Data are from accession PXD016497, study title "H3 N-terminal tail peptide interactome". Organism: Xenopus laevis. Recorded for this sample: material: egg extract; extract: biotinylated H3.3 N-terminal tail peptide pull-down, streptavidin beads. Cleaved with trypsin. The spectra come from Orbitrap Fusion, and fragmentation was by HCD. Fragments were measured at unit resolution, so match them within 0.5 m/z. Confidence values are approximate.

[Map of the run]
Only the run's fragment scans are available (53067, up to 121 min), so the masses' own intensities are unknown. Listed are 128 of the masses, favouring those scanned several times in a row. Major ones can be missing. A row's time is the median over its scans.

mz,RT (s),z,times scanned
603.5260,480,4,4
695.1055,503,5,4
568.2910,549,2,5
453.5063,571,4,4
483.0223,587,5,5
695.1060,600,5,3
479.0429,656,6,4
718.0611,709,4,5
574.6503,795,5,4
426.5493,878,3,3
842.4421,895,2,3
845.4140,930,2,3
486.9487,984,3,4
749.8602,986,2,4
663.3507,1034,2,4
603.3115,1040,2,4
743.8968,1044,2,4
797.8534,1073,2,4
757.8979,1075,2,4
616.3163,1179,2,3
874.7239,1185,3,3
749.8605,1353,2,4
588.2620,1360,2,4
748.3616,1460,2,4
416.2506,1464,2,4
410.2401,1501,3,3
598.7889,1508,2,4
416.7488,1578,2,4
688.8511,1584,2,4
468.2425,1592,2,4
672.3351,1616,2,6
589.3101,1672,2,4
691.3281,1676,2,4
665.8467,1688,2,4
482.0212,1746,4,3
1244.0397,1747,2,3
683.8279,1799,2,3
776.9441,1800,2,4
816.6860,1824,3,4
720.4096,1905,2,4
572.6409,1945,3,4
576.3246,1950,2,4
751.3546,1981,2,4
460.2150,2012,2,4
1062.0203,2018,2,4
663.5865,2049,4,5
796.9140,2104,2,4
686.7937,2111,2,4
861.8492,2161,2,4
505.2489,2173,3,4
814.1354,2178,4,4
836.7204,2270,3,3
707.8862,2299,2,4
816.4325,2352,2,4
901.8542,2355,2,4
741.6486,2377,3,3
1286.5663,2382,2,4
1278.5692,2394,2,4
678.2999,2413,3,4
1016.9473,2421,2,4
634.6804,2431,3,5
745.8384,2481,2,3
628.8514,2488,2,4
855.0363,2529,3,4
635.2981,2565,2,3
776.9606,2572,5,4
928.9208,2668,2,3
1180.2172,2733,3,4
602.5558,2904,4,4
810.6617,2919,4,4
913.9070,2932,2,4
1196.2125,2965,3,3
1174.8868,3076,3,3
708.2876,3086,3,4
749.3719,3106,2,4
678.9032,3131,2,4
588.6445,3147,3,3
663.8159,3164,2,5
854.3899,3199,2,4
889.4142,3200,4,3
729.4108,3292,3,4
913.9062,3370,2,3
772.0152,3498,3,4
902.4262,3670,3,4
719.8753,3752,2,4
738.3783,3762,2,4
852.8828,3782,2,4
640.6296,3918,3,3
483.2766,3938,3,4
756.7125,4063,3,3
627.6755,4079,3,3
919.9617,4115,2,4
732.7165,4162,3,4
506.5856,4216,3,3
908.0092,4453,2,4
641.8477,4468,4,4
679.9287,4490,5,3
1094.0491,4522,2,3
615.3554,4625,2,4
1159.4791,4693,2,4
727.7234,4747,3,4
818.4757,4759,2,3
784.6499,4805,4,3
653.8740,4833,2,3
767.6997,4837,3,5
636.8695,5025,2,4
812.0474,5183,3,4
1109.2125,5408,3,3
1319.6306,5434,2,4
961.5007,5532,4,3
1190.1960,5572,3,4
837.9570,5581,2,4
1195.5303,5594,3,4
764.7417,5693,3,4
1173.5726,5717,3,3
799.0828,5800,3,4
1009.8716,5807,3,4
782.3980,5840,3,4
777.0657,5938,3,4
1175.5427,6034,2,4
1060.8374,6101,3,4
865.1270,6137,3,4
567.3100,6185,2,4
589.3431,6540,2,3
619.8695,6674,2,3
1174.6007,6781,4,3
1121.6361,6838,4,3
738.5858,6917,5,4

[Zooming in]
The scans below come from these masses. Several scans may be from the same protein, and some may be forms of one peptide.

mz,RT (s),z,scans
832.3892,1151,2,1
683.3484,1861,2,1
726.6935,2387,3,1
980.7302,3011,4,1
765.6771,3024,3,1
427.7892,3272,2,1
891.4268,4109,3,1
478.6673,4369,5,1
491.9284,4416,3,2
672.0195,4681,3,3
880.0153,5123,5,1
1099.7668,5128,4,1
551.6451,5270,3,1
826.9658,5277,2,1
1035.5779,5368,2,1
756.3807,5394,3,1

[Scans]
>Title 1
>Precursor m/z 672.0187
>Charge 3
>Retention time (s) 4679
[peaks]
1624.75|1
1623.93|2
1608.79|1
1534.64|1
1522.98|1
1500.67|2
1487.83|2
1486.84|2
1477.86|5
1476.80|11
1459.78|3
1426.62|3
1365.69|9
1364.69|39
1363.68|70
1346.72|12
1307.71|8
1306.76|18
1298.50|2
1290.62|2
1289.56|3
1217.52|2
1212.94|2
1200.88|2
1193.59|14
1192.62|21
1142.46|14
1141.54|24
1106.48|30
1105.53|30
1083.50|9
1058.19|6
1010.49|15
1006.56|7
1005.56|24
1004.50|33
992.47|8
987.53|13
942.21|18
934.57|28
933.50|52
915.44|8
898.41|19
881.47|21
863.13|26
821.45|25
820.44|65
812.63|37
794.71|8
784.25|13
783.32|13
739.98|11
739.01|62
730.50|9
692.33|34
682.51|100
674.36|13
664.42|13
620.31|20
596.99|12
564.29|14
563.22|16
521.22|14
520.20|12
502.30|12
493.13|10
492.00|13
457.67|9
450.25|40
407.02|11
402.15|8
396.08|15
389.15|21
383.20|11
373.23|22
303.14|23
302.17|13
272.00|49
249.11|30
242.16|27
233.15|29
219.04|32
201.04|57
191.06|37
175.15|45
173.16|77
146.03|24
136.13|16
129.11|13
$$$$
Peptide: MSATFIGNSTAIQELFKR
Confidence: 98%
From: Tubulin beta-4 chain (tubb4, P30883) (or a close relative)
Ion assignments: y1 175.15, a2 191.06, b2-H2O 201.04, b2 219.04, b3-H2O 272.00, y2 303.14, y3 450.25, b5-H2O 520.20, y4 563.22, y10++ 596.99, y5-H2O 674.36, y12++ 682.51, y5 692.33, y13++ 739.01, b15++ 783.32, y14++ 812.63, y6 820.44, y6 M+1 821.45, y15++ 863.13, y16++ 898.41, y7-H2O 915.44, y7 933.50, y7 M+1 934.57, y17++ 942.21, y8-NH3 987.53, y8 1004.50, y8 M+1 1005.56, b10 1010.49, y9 1105.53, y10 1192.62, y10 M+1 1193.59, y11-NH3 1289.56, y11-NH3 M+1 1290.62, y11 1306.76, y11 M+1 1307.71, y12 1363.68, y12 M+1 1364.69, y13-NH3 1459.78, y13 1476.80, y13 M+1 1477.86, y14 1623.93, y14 M+1 1624.75

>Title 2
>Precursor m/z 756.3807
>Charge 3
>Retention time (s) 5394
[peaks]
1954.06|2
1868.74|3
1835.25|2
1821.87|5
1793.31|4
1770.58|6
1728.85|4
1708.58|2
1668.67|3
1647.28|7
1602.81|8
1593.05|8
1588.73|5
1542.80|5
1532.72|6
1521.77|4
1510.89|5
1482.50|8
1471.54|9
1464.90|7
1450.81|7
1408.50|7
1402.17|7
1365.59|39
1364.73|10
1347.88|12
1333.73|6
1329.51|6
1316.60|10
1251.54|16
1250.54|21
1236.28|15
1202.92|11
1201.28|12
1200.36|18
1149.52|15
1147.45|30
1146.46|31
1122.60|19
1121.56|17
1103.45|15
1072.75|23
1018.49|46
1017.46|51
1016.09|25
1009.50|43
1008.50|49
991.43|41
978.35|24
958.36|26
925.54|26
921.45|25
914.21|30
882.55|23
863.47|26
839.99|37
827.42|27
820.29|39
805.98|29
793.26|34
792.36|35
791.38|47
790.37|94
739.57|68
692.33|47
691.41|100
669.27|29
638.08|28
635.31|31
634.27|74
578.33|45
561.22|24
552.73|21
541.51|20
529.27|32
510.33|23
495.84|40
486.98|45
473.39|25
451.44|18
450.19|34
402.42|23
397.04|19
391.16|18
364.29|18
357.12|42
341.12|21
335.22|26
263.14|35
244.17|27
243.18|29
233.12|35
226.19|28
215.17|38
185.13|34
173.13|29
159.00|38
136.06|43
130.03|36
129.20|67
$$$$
Peptide: RFNTDWTSLENLVLQDSTK
Confidence: 99%
From: procollagen-proline 4-dioxygenase (p4ha2.L, A0A8J0UNS3)
Ion assignments: a1 or y1-H2O 129.20, imm(W) 159.00, y3 335.22, y4 450.19, b9-NH3++ or b9-H2O++ 552.73, b9++ or y5-NH3 561.22, y5 578.33, b5 634.27, b5 M+1 635.31, y6 691.41, y6 M+1 692.33, b12++ 739.57, y7 790.37, y7 M+1 791.38, b6 820.29, b7 921.45, y16++ 925.54, b16-H2O++ or b16-NH3++ 958.36, b8-NH3 991.43, b8 1008.50, y9 1017.46, b9-H2O 1103.45, b9 1121.56, y10 1146.46, b10 1250.54, b10 M+1 1251.54, b11 1364.73

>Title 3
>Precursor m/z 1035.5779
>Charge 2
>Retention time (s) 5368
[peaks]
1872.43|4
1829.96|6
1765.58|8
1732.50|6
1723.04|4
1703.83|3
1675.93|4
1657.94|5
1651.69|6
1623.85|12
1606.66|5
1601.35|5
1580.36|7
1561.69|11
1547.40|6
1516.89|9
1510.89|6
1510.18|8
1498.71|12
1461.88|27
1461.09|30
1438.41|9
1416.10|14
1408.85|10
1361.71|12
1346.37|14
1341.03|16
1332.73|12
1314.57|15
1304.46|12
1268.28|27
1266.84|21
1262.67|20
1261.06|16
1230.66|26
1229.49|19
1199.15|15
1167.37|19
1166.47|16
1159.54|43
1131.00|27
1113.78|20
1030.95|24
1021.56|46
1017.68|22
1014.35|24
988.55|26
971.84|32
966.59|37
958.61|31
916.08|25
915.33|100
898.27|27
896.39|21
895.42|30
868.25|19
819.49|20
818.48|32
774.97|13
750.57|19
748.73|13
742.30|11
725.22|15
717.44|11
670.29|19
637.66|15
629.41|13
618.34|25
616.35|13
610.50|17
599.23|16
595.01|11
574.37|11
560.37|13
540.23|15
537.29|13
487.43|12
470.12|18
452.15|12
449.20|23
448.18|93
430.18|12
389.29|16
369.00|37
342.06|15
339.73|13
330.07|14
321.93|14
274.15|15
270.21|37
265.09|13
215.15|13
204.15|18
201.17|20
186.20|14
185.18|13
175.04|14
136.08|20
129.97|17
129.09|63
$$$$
Peptide: KLPGDVTEAEVISLGLPFGK
Confidence: 99%
From: Polypyrimidine tract-binding protein 1 (ptbp1.S, A0A8J0TSL9)
Ion assignments: y1-H2O 129.09, y2-H2O 186.20, y2 204.15, y4-H2O 430.18, y4 448.18, y4 M+1 449.20, b6 610.50, y6 618.34, y8 818.48, y8 M+1 819.49, y18++ 915.33, y19++ 971.84, y11 1159.54, y12 1230.66, y16-NH3 1657.94

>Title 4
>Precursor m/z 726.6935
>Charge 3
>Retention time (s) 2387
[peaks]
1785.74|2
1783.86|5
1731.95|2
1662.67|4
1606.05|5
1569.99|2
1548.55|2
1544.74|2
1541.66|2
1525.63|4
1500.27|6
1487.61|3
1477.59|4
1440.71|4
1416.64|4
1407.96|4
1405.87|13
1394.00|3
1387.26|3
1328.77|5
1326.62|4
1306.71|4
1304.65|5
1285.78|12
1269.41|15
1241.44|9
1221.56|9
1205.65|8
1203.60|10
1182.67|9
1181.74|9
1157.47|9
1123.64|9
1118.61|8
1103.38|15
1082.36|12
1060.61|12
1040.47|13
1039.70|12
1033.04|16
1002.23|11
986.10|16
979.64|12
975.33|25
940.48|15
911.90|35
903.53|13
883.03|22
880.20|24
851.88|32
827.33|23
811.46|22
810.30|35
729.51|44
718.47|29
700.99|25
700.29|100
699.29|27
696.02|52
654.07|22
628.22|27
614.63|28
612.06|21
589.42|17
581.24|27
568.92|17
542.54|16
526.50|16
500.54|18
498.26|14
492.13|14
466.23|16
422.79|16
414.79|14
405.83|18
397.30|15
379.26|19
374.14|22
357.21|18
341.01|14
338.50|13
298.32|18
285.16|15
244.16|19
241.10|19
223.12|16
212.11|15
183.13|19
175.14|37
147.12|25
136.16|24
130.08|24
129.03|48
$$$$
Peptide: unidentified

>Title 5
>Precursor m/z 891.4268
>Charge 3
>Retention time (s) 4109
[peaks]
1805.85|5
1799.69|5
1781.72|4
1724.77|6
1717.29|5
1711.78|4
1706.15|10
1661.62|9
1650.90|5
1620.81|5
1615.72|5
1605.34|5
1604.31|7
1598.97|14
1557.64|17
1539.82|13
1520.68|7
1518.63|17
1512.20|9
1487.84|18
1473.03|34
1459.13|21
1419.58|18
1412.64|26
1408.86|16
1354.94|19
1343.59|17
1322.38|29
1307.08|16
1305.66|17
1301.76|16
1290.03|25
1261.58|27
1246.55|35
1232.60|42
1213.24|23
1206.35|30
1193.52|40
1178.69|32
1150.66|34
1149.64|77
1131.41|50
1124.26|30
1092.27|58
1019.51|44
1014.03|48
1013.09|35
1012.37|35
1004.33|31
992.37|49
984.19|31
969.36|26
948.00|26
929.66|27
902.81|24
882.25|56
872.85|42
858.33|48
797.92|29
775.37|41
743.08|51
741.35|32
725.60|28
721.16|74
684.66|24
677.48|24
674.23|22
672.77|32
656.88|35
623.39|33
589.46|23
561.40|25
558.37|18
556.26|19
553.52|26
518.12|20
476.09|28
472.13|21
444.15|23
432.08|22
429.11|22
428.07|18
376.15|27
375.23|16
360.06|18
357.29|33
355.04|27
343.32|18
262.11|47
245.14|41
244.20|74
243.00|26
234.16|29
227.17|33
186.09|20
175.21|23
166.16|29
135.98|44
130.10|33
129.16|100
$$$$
Peptide: FNLDGTAERPMPPPDVDYPLDGQK
Confidence: 99%
From: Actin-related protein 10 homolog S homeolog isoform X1 (actr10.S, A0A8J0TPH3)
Ion assignments: y1-H2O 129.16, imm(Y) 135.98, a2 234.16, b2 262.11, b3 375.23, y4-H2O 429.11, b4-H2O 472.13, y12++ 672.77, y13++ 721.16, y18++ 1013.09, y20++ 1092.27, y21++ or y10 1149.64, y22++ 1206.35, b11 1232.60, y11 1246.55, y12 1343.59, b15-H2O 1620.81, y15-H2O 1650.90

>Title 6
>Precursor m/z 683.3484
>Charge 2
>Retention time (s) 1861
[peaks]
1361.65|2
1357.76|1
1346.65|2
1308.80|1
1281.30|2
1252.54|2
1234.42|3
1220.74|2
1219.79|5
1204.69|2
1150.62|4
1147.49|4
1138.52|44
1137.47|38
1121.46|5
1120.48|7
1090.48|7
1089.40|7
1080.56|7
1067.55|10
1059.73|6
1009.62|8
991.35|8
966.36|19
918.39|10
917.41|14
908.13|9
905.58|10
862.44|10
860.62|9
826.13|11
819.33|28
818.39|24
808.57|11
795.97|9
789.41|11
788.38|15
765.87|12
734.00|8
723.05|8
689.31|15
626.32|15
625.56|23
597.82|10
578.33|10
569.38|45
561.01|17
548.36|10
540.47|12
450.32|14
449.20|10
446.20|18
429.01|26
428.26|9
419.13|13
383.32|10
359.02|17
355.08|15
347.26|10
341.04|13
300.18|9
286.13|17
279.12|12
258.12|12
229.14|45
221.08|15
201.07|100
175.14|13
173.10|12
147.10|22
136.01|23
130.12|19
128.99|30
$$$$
Peptide: DIGYEVKDVAEK
Confidence: 99%
From: Reticulon (XELAEV_18026089mg, A0A974HII8)
Ion assignments: y1-H2O 128.99, imm(Y) 136.01, y1 147.10, a2 201.07, b2 229.14, a3 or y2-H2O 258.12, b3 286.13, y3 347.26, y4-H2O 428.26, y4 446.20, b4 449.20, y10++ 569.38, b5 578.33, y6 689.31, y7 788.38, y8 917.41, y8 M+1 918.39, y9 1080.56, b10 1090.48, y10-NH3 1120.48, y10-NH3 M+1 1121.46, y10 1137.47

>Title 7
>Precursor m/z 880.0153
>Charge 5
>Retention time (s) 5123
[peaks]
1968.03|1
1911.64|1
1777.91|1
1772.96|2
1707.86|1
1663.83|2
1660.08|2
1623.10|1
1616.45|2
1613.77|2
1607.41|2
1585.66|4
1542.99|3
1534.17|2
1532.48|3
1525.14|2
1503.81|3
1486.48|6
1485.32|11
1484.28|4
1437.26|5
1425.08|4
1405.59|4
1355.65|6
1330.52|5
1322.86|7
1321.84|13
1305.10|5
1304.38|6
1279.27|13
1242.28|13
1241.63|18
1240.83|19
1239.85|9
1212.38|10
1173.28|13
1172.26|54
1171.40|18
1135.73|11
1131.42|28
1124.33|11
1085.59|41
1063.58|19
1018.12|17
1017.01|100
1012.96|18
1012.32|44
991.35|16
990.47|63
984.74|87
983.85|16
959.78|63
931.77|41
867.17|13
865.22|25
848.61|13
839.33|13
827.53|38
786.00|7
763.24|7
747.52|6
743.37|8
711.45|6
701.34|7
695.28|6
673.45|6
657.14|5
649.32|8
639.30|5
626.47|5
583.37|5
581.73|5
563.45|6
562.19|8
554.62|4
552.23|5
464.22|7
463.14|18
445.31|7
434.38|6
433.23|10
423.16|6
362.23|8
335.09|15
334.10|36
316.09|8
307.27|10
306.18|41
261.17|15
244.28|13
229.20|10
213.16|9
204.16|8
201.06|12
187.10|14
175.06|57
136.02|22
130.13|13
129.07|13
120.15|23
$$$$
Peptide: FWEVISDEHGIDPTGAYHGDSDLQLERINVYYNEATGGK
Confidence: 99%
From: Tubulin beta-4 chain (tubb4, P30883)
Ion assignments: imm(F) 120.15, y1-H2O 129.07, imm(Y) 136.02, y2-NH3 187.10, y2 204.16, y3 261.17, a2 306.18, b2-H2O 316.09, b2 334.10, y4 362.23, y5 433.23, b3-H2O 445.31, b3 463.14, b3 M+1 464.22, y6 or b4 562.19, y22+++ 827.53, y8 839.33, b17++ 959.78, y17++ 984.74, y27+++ 990.47, y19++ 1085.59, y21++ 1171.40, y33+++ 1212.38, y22++ 1239.85, y35+++ or b33+++ 1279.27, y23++ 1321.84, y14 1613.77, y17 1968.03

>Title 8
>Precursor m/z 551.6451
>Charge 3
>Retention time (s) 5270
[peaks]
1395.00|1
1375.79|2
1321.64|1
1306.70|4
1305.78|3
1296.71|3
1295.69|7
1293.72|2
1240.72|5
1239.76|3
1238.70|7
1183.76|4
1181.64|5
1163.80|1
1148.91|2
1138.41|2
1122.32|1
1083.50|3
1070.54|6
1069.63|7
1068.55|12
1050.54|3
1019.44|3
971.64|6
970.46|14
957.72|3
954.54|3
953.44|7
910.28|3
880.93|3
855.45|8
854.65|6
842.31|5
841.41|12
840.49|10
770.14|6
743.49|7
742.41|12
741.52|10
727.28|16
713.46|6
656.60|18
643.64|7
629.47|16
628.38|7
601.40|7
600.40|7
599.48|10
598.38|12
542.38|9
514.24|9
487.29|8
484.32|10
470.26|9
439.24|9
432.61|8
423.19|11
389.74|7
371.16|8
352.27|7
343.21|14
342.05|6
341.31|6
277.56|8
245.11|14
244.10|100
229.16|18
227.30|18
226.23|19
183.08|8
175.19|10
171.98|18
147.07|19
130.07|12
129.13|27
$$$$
Peptide: NGGLDLIEQLIKDPK
Confidence: 99%
From: histidine--tRNA ligase (hars2.L, A0A1L8GX00)
Ion assignments: y1-H2O 129.13, y1 147.07, b2 171.98, b3 or b5++ 229.16, y2 244.10, y4 487.29, y9++ 542.38, y11++ 656.60, y6 713.46, y13++ 741.52, y14++ 770.14, y7 841.41, y7 M+1 842.31, y8-NH3 953.44, y8-NH3 M+1 954.54, y8 970.46, y8 M+1 971.64, y9 1083.50

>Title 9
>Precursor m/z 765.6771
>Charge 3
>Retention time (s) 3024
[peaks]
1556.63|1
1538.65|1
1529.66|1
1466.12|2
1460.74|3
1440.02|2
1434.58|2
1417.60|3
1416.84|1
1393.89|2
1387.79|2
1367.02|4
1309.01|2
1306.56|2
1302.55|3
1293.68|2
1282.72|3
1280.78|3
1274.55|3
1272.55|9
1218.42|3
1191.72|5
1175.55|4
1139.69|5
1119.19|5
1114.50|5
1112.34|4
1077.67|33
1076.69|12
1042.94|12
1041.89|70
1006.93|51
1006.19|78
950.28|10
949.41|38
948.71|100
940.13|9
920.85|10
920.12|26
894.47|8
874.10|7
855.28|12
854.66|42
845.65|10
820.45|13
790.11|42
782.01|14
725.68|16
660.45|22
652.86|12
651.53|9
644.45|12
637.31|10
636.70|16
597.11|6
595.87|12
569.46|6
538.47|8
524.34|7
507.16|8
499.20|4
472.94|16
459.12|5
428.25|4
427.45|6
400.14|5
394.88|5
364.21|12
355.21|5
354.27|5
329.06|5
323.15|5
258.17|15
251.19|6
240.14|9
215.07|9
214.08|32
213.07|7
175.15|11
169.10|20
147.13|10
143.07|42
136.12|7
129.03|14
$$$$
Peptide: AAAADGMEQMEMDESRGGIGLR
Confidence: 99%
From: a variant or close relative of 26S proteasome regulatory subunit 8 (psmc5.S, Q6AZU7)
Ion assignments: b2 143.07, y1 175.15, b3 214.08, y5++ 258.17, b5 400.14, y9++ 472.94, y11++ 595.87, y12-H2O++ 651.53, y12++ 660.45, y13++ 725.68, y14++ 790.11, y15++ 854.66, y16++ 920.12, y17++ 948.71, y18++ 1006.19, y19++ 1041.89, b12-H2O 1218.42

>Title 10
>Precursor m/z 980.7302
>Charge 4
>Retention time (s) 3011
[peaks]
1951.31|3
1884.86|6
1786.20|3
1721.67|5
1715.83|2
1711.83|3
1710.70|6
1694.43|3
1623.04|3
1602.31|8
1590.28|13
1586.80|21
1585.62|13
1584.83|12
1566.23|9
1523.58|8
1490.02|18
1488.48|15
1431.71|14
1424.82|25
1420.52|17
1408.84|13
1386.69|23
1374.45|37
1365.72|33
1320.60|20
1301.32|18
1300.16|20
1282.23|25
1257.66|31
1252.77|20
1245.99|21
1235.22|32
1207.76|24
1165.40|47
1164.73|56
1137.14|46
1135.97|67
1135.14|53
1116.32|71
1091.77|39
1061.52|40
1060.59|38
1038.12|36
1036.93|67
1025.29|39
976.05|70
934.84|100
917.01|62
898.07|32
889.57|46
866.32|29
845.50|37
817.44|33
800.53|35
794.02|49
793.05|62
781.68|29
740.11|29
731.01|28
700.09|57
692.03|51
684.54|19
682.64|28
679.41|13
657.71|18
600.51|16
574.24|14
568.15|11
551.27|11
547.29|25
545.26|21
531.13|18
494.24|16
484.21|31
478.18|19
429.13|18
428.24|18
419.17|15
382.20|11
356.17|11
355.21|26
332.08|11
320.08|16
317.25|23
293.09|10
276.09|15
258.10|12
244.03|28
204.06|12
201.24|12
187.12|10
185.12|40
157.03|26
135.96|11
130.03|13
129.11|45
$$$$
Peptide: ALDQFKEEVIFSDKGYVVEHPTSQQETISEEHAK isolated at M+1
Confidence: 75%
Alternatives: ALDQ[Deamidated]FKEEVIFSDKGYVVEHPTSQQETISEEHAK [5%]
From: Reticulon (XELAEV_18026089mg, A0A974HII8), if the peptide is right
Ion assignments, assuming the first: y1-H2O 129.11, imm(Y) 135.96, a2 157.03, b2 185.12, y3 355.21, b4 428.24, y4 484.21, b9++ 531.13, a5 547.29, b17+++ 657.71, y6 700.09, y14++ 793.05, b22+++ or b15-H2O++ 845.50, b24+++ 917.01, y18++ 1025.29, b9 1060.59, y20++ 1135.14, y30+++ 1164.73, y32+++ 1245.99, y23++ 1300.16, b11 1320.60, b24-H2O++ 1365.72, b24++ 1374.45, y12 1386.69, y14 1584.83, a14 1623.04, y15 1721.67

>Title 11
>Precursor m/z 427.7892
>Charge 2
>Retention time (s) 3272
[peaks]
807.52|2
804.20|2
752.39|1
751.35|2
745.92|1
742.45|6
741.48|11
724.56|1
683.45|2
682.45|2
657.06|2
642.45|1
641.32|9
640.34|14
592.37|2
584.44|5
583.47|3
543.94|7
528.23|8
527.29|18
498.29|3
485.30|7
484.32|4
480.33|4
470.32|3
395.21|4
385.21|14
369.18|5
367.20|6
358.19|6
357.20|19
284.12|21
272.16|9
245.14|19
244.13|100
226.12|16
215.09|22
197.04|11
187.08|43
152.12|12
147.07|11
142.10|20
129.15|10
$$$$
Peptide: LTLGIIPK
Confidence: 99%
From: Density-regulated protein (denr.S, A0A8J0U9Y7)
Ion assignments: y1-H2O 129.15, y1 147.07, a2 187.08, b2-H2O 197.04, b2 215.09, y2-H2O 226.12, y2 244.13, y3 357.20, y3 M+1 358.19, b4-H2O 367.20, b4 385.21, b5-H2O 480.33, b5 498.29, y5 527.29, y5 M+1 528.23, a6 583.47, y6 640.34, y7 741.48, y7 M+1 742.45

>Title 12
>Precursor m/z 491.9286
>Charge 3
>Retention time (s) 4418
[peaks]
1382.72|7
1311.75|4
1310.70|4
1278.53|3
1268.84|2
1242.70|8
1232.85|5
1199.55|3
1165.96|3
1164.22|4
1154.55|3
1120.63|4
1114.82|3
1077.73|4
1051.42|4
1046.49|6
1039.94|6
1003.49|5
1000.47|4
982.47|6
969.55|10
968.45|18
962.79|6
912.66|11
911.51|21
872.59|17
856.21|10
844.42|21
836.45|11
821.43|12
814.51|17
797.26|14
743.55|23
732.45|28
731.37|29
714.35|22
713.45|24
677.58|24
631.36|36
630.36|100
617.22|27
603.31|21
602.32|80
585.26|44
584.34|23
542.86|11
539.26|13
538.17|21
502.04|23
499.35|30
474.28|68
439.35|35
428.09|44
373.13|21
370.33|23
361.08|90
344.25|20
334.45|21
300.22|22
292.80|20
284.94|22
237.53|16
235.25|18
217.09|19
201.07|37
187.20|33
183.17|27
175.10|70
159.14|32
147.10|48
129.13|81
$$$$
Peptide: KDAISDLEQLWR
Confidence: 99%
From: Signal recognition particle subunit SRP72 (srp72.S, Q6GNA6)
Ion assignments: imm(W) 159.14, y1 175.10, y2-NH3 344.25, y2 361.08, y3 474.28, y4-H2O 584.34, y4-NH3 585.26, y4 602.32, y4 M+1 603.31, b6 630.36, b6 M+1 631.36, y5-H2O 713.45, y5 731.37, y6 844.42, b9-H2O 982.47, b9 1000.47, y8 1046.49

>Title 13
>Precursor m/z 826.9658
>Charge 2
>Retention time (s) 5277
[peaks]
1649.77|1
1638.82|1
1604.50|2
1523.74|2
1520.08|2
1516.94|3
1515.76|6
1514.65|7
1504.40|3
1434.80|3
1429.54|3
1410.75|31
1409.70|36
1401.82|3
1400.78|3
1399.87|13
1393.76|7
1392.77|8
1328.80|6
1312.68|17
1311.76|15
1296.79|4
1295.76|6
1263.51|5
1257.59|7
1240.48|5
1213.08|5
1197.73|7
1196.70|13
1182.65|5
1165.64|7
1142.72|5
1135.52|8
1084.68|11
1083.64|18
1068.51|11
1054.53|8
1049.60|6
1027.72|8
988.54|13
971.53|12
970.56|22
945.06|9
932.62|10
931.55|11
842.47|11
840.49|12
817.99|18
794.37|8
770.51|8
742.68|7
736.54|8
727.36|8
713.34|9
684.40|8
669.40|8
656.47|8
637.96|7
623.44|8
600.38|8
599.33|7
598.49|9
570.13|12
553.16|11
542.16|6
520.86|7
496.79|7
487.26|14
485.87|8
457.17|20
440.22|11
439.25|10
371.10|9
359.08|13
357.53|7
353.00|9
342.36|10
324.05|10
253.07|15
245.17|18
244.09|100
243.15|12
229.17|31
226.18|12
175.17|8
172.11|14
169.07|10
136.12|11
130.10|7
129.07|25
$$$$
Same neutral mass as scan 8, in a different charge state and at about the same time. Recurring here: scan 8's b2, y2, y4, y6, y8, y9 and y11++.
Peptide: NGGLDLIEQLIKDPK
Confidence: 99%
From: histidine--tRNA ligase (hars2.L, A0A1L8GX00)
Ion assignments: y1-H2O 129.07, b2 172.11, y2-H2O 226.18, b3 229.17, y2 244.09, b4-H2O 324.05, y3 359.08, b5-H2O 439.25, b5-NH3 440.22, b5 457.17, y8++ 485.87, y4 487.26, b6-NH3 553.16, b6 570.13, y5 600.38, y11++ 656.47, y6 713.34, b8-H2O 794.37, precursor-H2O++ 817.99, y8 970.56, y8 M+1 971.53, y9 1083.64, y9 M+1 1084.68, y10 1196.70, y10 M+1 1197.73, y11 1311.76, b13-NH3 1392.77, b13-NH3 M+1 1393.76, b13 1409.70, b13 M+1 1410.75

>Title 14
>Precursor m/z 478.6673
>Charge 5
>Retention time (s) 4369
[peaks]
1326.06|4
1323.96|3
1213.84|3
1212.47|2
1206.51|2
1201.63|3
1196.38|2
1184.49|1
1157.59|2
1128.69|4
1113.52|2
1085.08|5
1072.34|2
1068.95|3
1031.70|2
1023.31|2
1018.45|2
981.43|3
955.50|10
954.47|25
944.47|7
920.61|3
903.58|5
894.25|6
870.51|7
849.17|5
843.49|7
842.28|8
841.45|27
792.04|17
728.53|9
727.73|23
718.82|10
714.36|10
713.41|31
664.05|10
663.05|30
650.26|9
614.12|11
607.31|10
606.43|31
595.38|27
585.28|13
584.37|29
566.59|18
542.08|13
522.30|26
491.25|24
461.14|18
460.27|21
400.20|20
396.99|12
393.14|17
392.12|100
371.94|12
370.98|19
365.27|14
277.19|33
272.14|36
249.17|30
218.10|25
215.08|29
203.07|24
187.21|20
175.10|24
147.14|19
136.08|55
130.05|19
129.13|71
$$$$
Peptide: YLDVLSDEEIEKIKELAKPR isolated at M+1
Confidence: 99%
From: procollagen-proline 4-dioxygenase (p4ha2.L, A0A8J0UNS3)
Ion assignments: imm(Y) 136.08, y1 175.10, a2 249.17, y2 272.14, b2 277.19, b3 392.12, b3 M+1 393.14, y3 400.20, b4 491.25, y9++ 542.08, y14+++ 566.59, y5 584.37, y5 M+1 585.28, y10++ 606.43, y11++ 663.05, y6 713.41, y6 M+1 714.36, y12++ 727.73, y13++ 792.04, y7 841.45, y7 M+1 842.28, y8 954.47, y8 M+1 955.50

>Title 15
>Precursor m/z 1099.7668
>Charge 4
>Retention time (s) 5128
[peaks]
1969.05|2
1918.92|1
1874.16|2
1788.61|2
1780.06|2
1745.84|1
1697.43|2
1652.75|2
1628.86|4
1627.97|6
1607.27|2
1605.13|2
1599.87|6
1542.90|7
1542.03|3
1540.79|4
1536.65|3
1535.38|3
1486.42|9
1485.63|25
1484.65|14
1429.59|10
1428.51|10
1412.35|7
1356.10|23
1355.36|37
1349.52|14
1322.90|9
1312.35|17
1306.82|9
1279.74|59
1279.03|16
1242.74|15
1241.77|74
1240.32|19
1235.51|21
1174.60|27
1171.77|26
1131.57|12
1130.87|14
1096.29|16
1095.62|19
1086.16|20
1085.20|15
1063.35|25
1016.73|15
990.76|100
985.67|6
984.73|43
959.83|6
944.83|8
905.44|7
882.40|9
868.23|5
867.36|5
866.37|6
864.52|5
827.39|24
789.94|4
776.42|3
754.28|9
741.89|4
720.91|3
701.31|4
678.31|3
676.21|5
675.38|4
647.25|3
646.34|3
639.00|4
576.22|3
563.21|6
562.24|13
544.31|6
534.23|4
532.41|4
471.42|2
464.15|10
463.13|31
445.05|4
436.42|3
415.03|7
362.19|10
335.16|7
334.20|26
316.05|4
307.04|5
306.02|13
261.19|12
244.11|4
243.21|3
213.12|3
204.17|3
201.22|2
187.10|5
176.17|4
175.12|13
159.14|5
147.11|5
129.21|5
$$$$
Same neutral mass as scan 7, at another charge and at about the same time. Shared peaks include scan 7's b3, y2, y3, y4, y17++, y21++, y22++ and y22+++.
Peptide: FWEVISDEHGIDPTGAYHGDSDLQLERINVYYNEATGGK
Confidence: 99%
From: Tubulin beta-4 chain (tubb4, P30883)
Ion assignments: y1 147.11, imm(W) 159.14, y2-NH3 187.10, y2 204.17, y3-H2O 243.21, y3-NH3 244.11, y3 261.19, a2 306.02, b2-H2O 316.05, b2 334.20, y4 362.19, b3 463.13, b3 M+1 464.15, a4 534.23, y6 or b4 562.24, b5 675.38, y7 676.21, y22+++ 827.39, y17++ 984.73, y30+++ or y19++ 1085.20, precursor-H2O++++ 1095.62, y31+++ 1130.87, y21++ 1171.77, y22++ 1240.32, b33+++ or y35+++ 1279.03, y36+++ 1312.35, y37+++ 1355.36, b12 1428.51, b12 M+1 1429.59, y13 1484.65

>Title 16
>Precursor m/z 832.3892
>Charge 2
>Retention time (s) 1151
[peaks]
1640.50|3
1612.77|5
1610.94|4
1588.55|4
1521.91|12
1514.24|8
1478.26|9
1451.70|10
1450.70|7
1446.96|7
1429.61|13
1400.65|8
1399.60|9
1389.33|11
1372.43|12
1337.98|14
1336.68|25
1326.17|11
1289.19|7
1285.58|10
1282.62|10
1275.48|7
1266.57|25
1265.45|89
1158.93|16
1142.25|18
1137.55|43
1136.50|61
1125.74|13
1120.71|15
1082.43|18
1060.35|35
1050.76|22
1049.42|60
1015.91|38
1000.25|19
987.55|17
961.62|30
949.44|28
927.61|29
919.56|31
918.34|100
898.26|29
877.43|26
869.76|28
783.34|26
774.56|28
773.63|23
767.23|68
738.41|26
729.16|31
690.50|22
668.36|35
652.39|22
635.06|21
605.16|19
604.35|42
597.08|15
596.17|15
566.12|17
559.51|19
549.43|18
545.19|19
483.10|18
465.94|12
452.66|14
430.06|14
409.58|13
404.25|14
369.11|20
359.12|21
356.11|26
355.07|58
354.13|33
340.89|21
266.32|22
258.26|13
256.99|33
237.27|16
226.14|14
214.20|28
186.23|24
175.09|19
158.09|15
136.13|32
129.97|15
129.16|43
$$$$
Peptide: AAANAESMSGAVSVNER
Confidence: 99%
From: Uncharacterized protein LOC108703922 (LOC108703922, A0A8J0U467)
Ion assignments: y1-NH3 158.09, y1 175.09, a3 186.23, b3 214.20, y5 604.35, y5 M+1 605.16, y7 774.56, y9 918.34, y10 1049.42, b12 1060.35, y11 1136.50, y11 M+1 1137.55, y12 1265.45, y12 M+1 1266.57, y13 1336.68, y14 1450.70

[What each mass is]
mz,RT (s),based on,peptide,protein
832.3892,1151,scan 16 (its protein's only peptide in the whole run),AAANAESMSGAVSVNER,Uncharacterized protein LOC108703922 (A0A8J0U467) (rests on one peptide)
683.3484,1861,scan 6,DIGYEVKDVAEK,Reticulon (A0A974HII8)
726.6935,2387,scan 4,no label,-
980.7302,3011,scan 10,ALDQFKEEVIFSDKGYVVEHPTSQQETISEEHAK isolated at M+1 (uncertain),"Reticulon (A0A974HII8), if the peptide is right"
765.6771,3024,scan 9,AAAADGMEQMEMDESRGGIGLR,a variant or close relative of psmc5.S
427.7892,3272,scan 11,LTLGIIPK,denr.S
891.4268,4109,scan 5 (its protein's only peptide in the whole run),FNLDGTAERPMPPPDVDYPLDGQK,actr10.S (rests on one peptide)
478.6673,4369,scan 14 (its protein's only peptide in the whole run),YLDVLSDEEIEKIKELAKPR isolated at M+1,p4ha2.L (rests on one peptide)
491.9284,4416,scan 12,KDAISDLEQLWR,srp72.S
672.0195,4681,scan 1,MSATFIGNSTAIQELFKR,tubb4 (or a close relative)
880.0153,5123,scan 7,FWEVISDEHGIDPTGAYHGDSDLQLERINVYYNEATGGK,tubb4
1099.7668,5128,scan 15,FWEVISDEHGIDPTGAYHGDSDLQLERINVYYNEATGGK,tubb4
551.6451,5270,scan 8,NGGLDLIEQLIKDPK,hars2.L
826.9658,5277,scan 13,NGGLDLIEQLIKDPK,hars2.L
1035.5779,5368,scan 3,KLPGDVTEAEVISLGLPFGK,ptbp1.S
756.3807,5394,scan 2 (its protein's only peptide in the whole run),RFNTDWTSLENLVLQDSTK,p4ha2.L (rests on one peptide)

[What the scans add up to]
- Scans 1, 7 and 15: 2 peptides of Tubulin beta-4 chain (tubb4, P30883). These scans cover residues 20-58 and 363-380 of its 445 residues. 1 of the peptides could also come from a close relative.
- Scans 2 and 14: 2 peptides of procollagen-proline 4-dioxygenase (p4ha2.L, A0A8J0UNS3). These scans cover residues 92-110 and 341-360 of its 535 residues.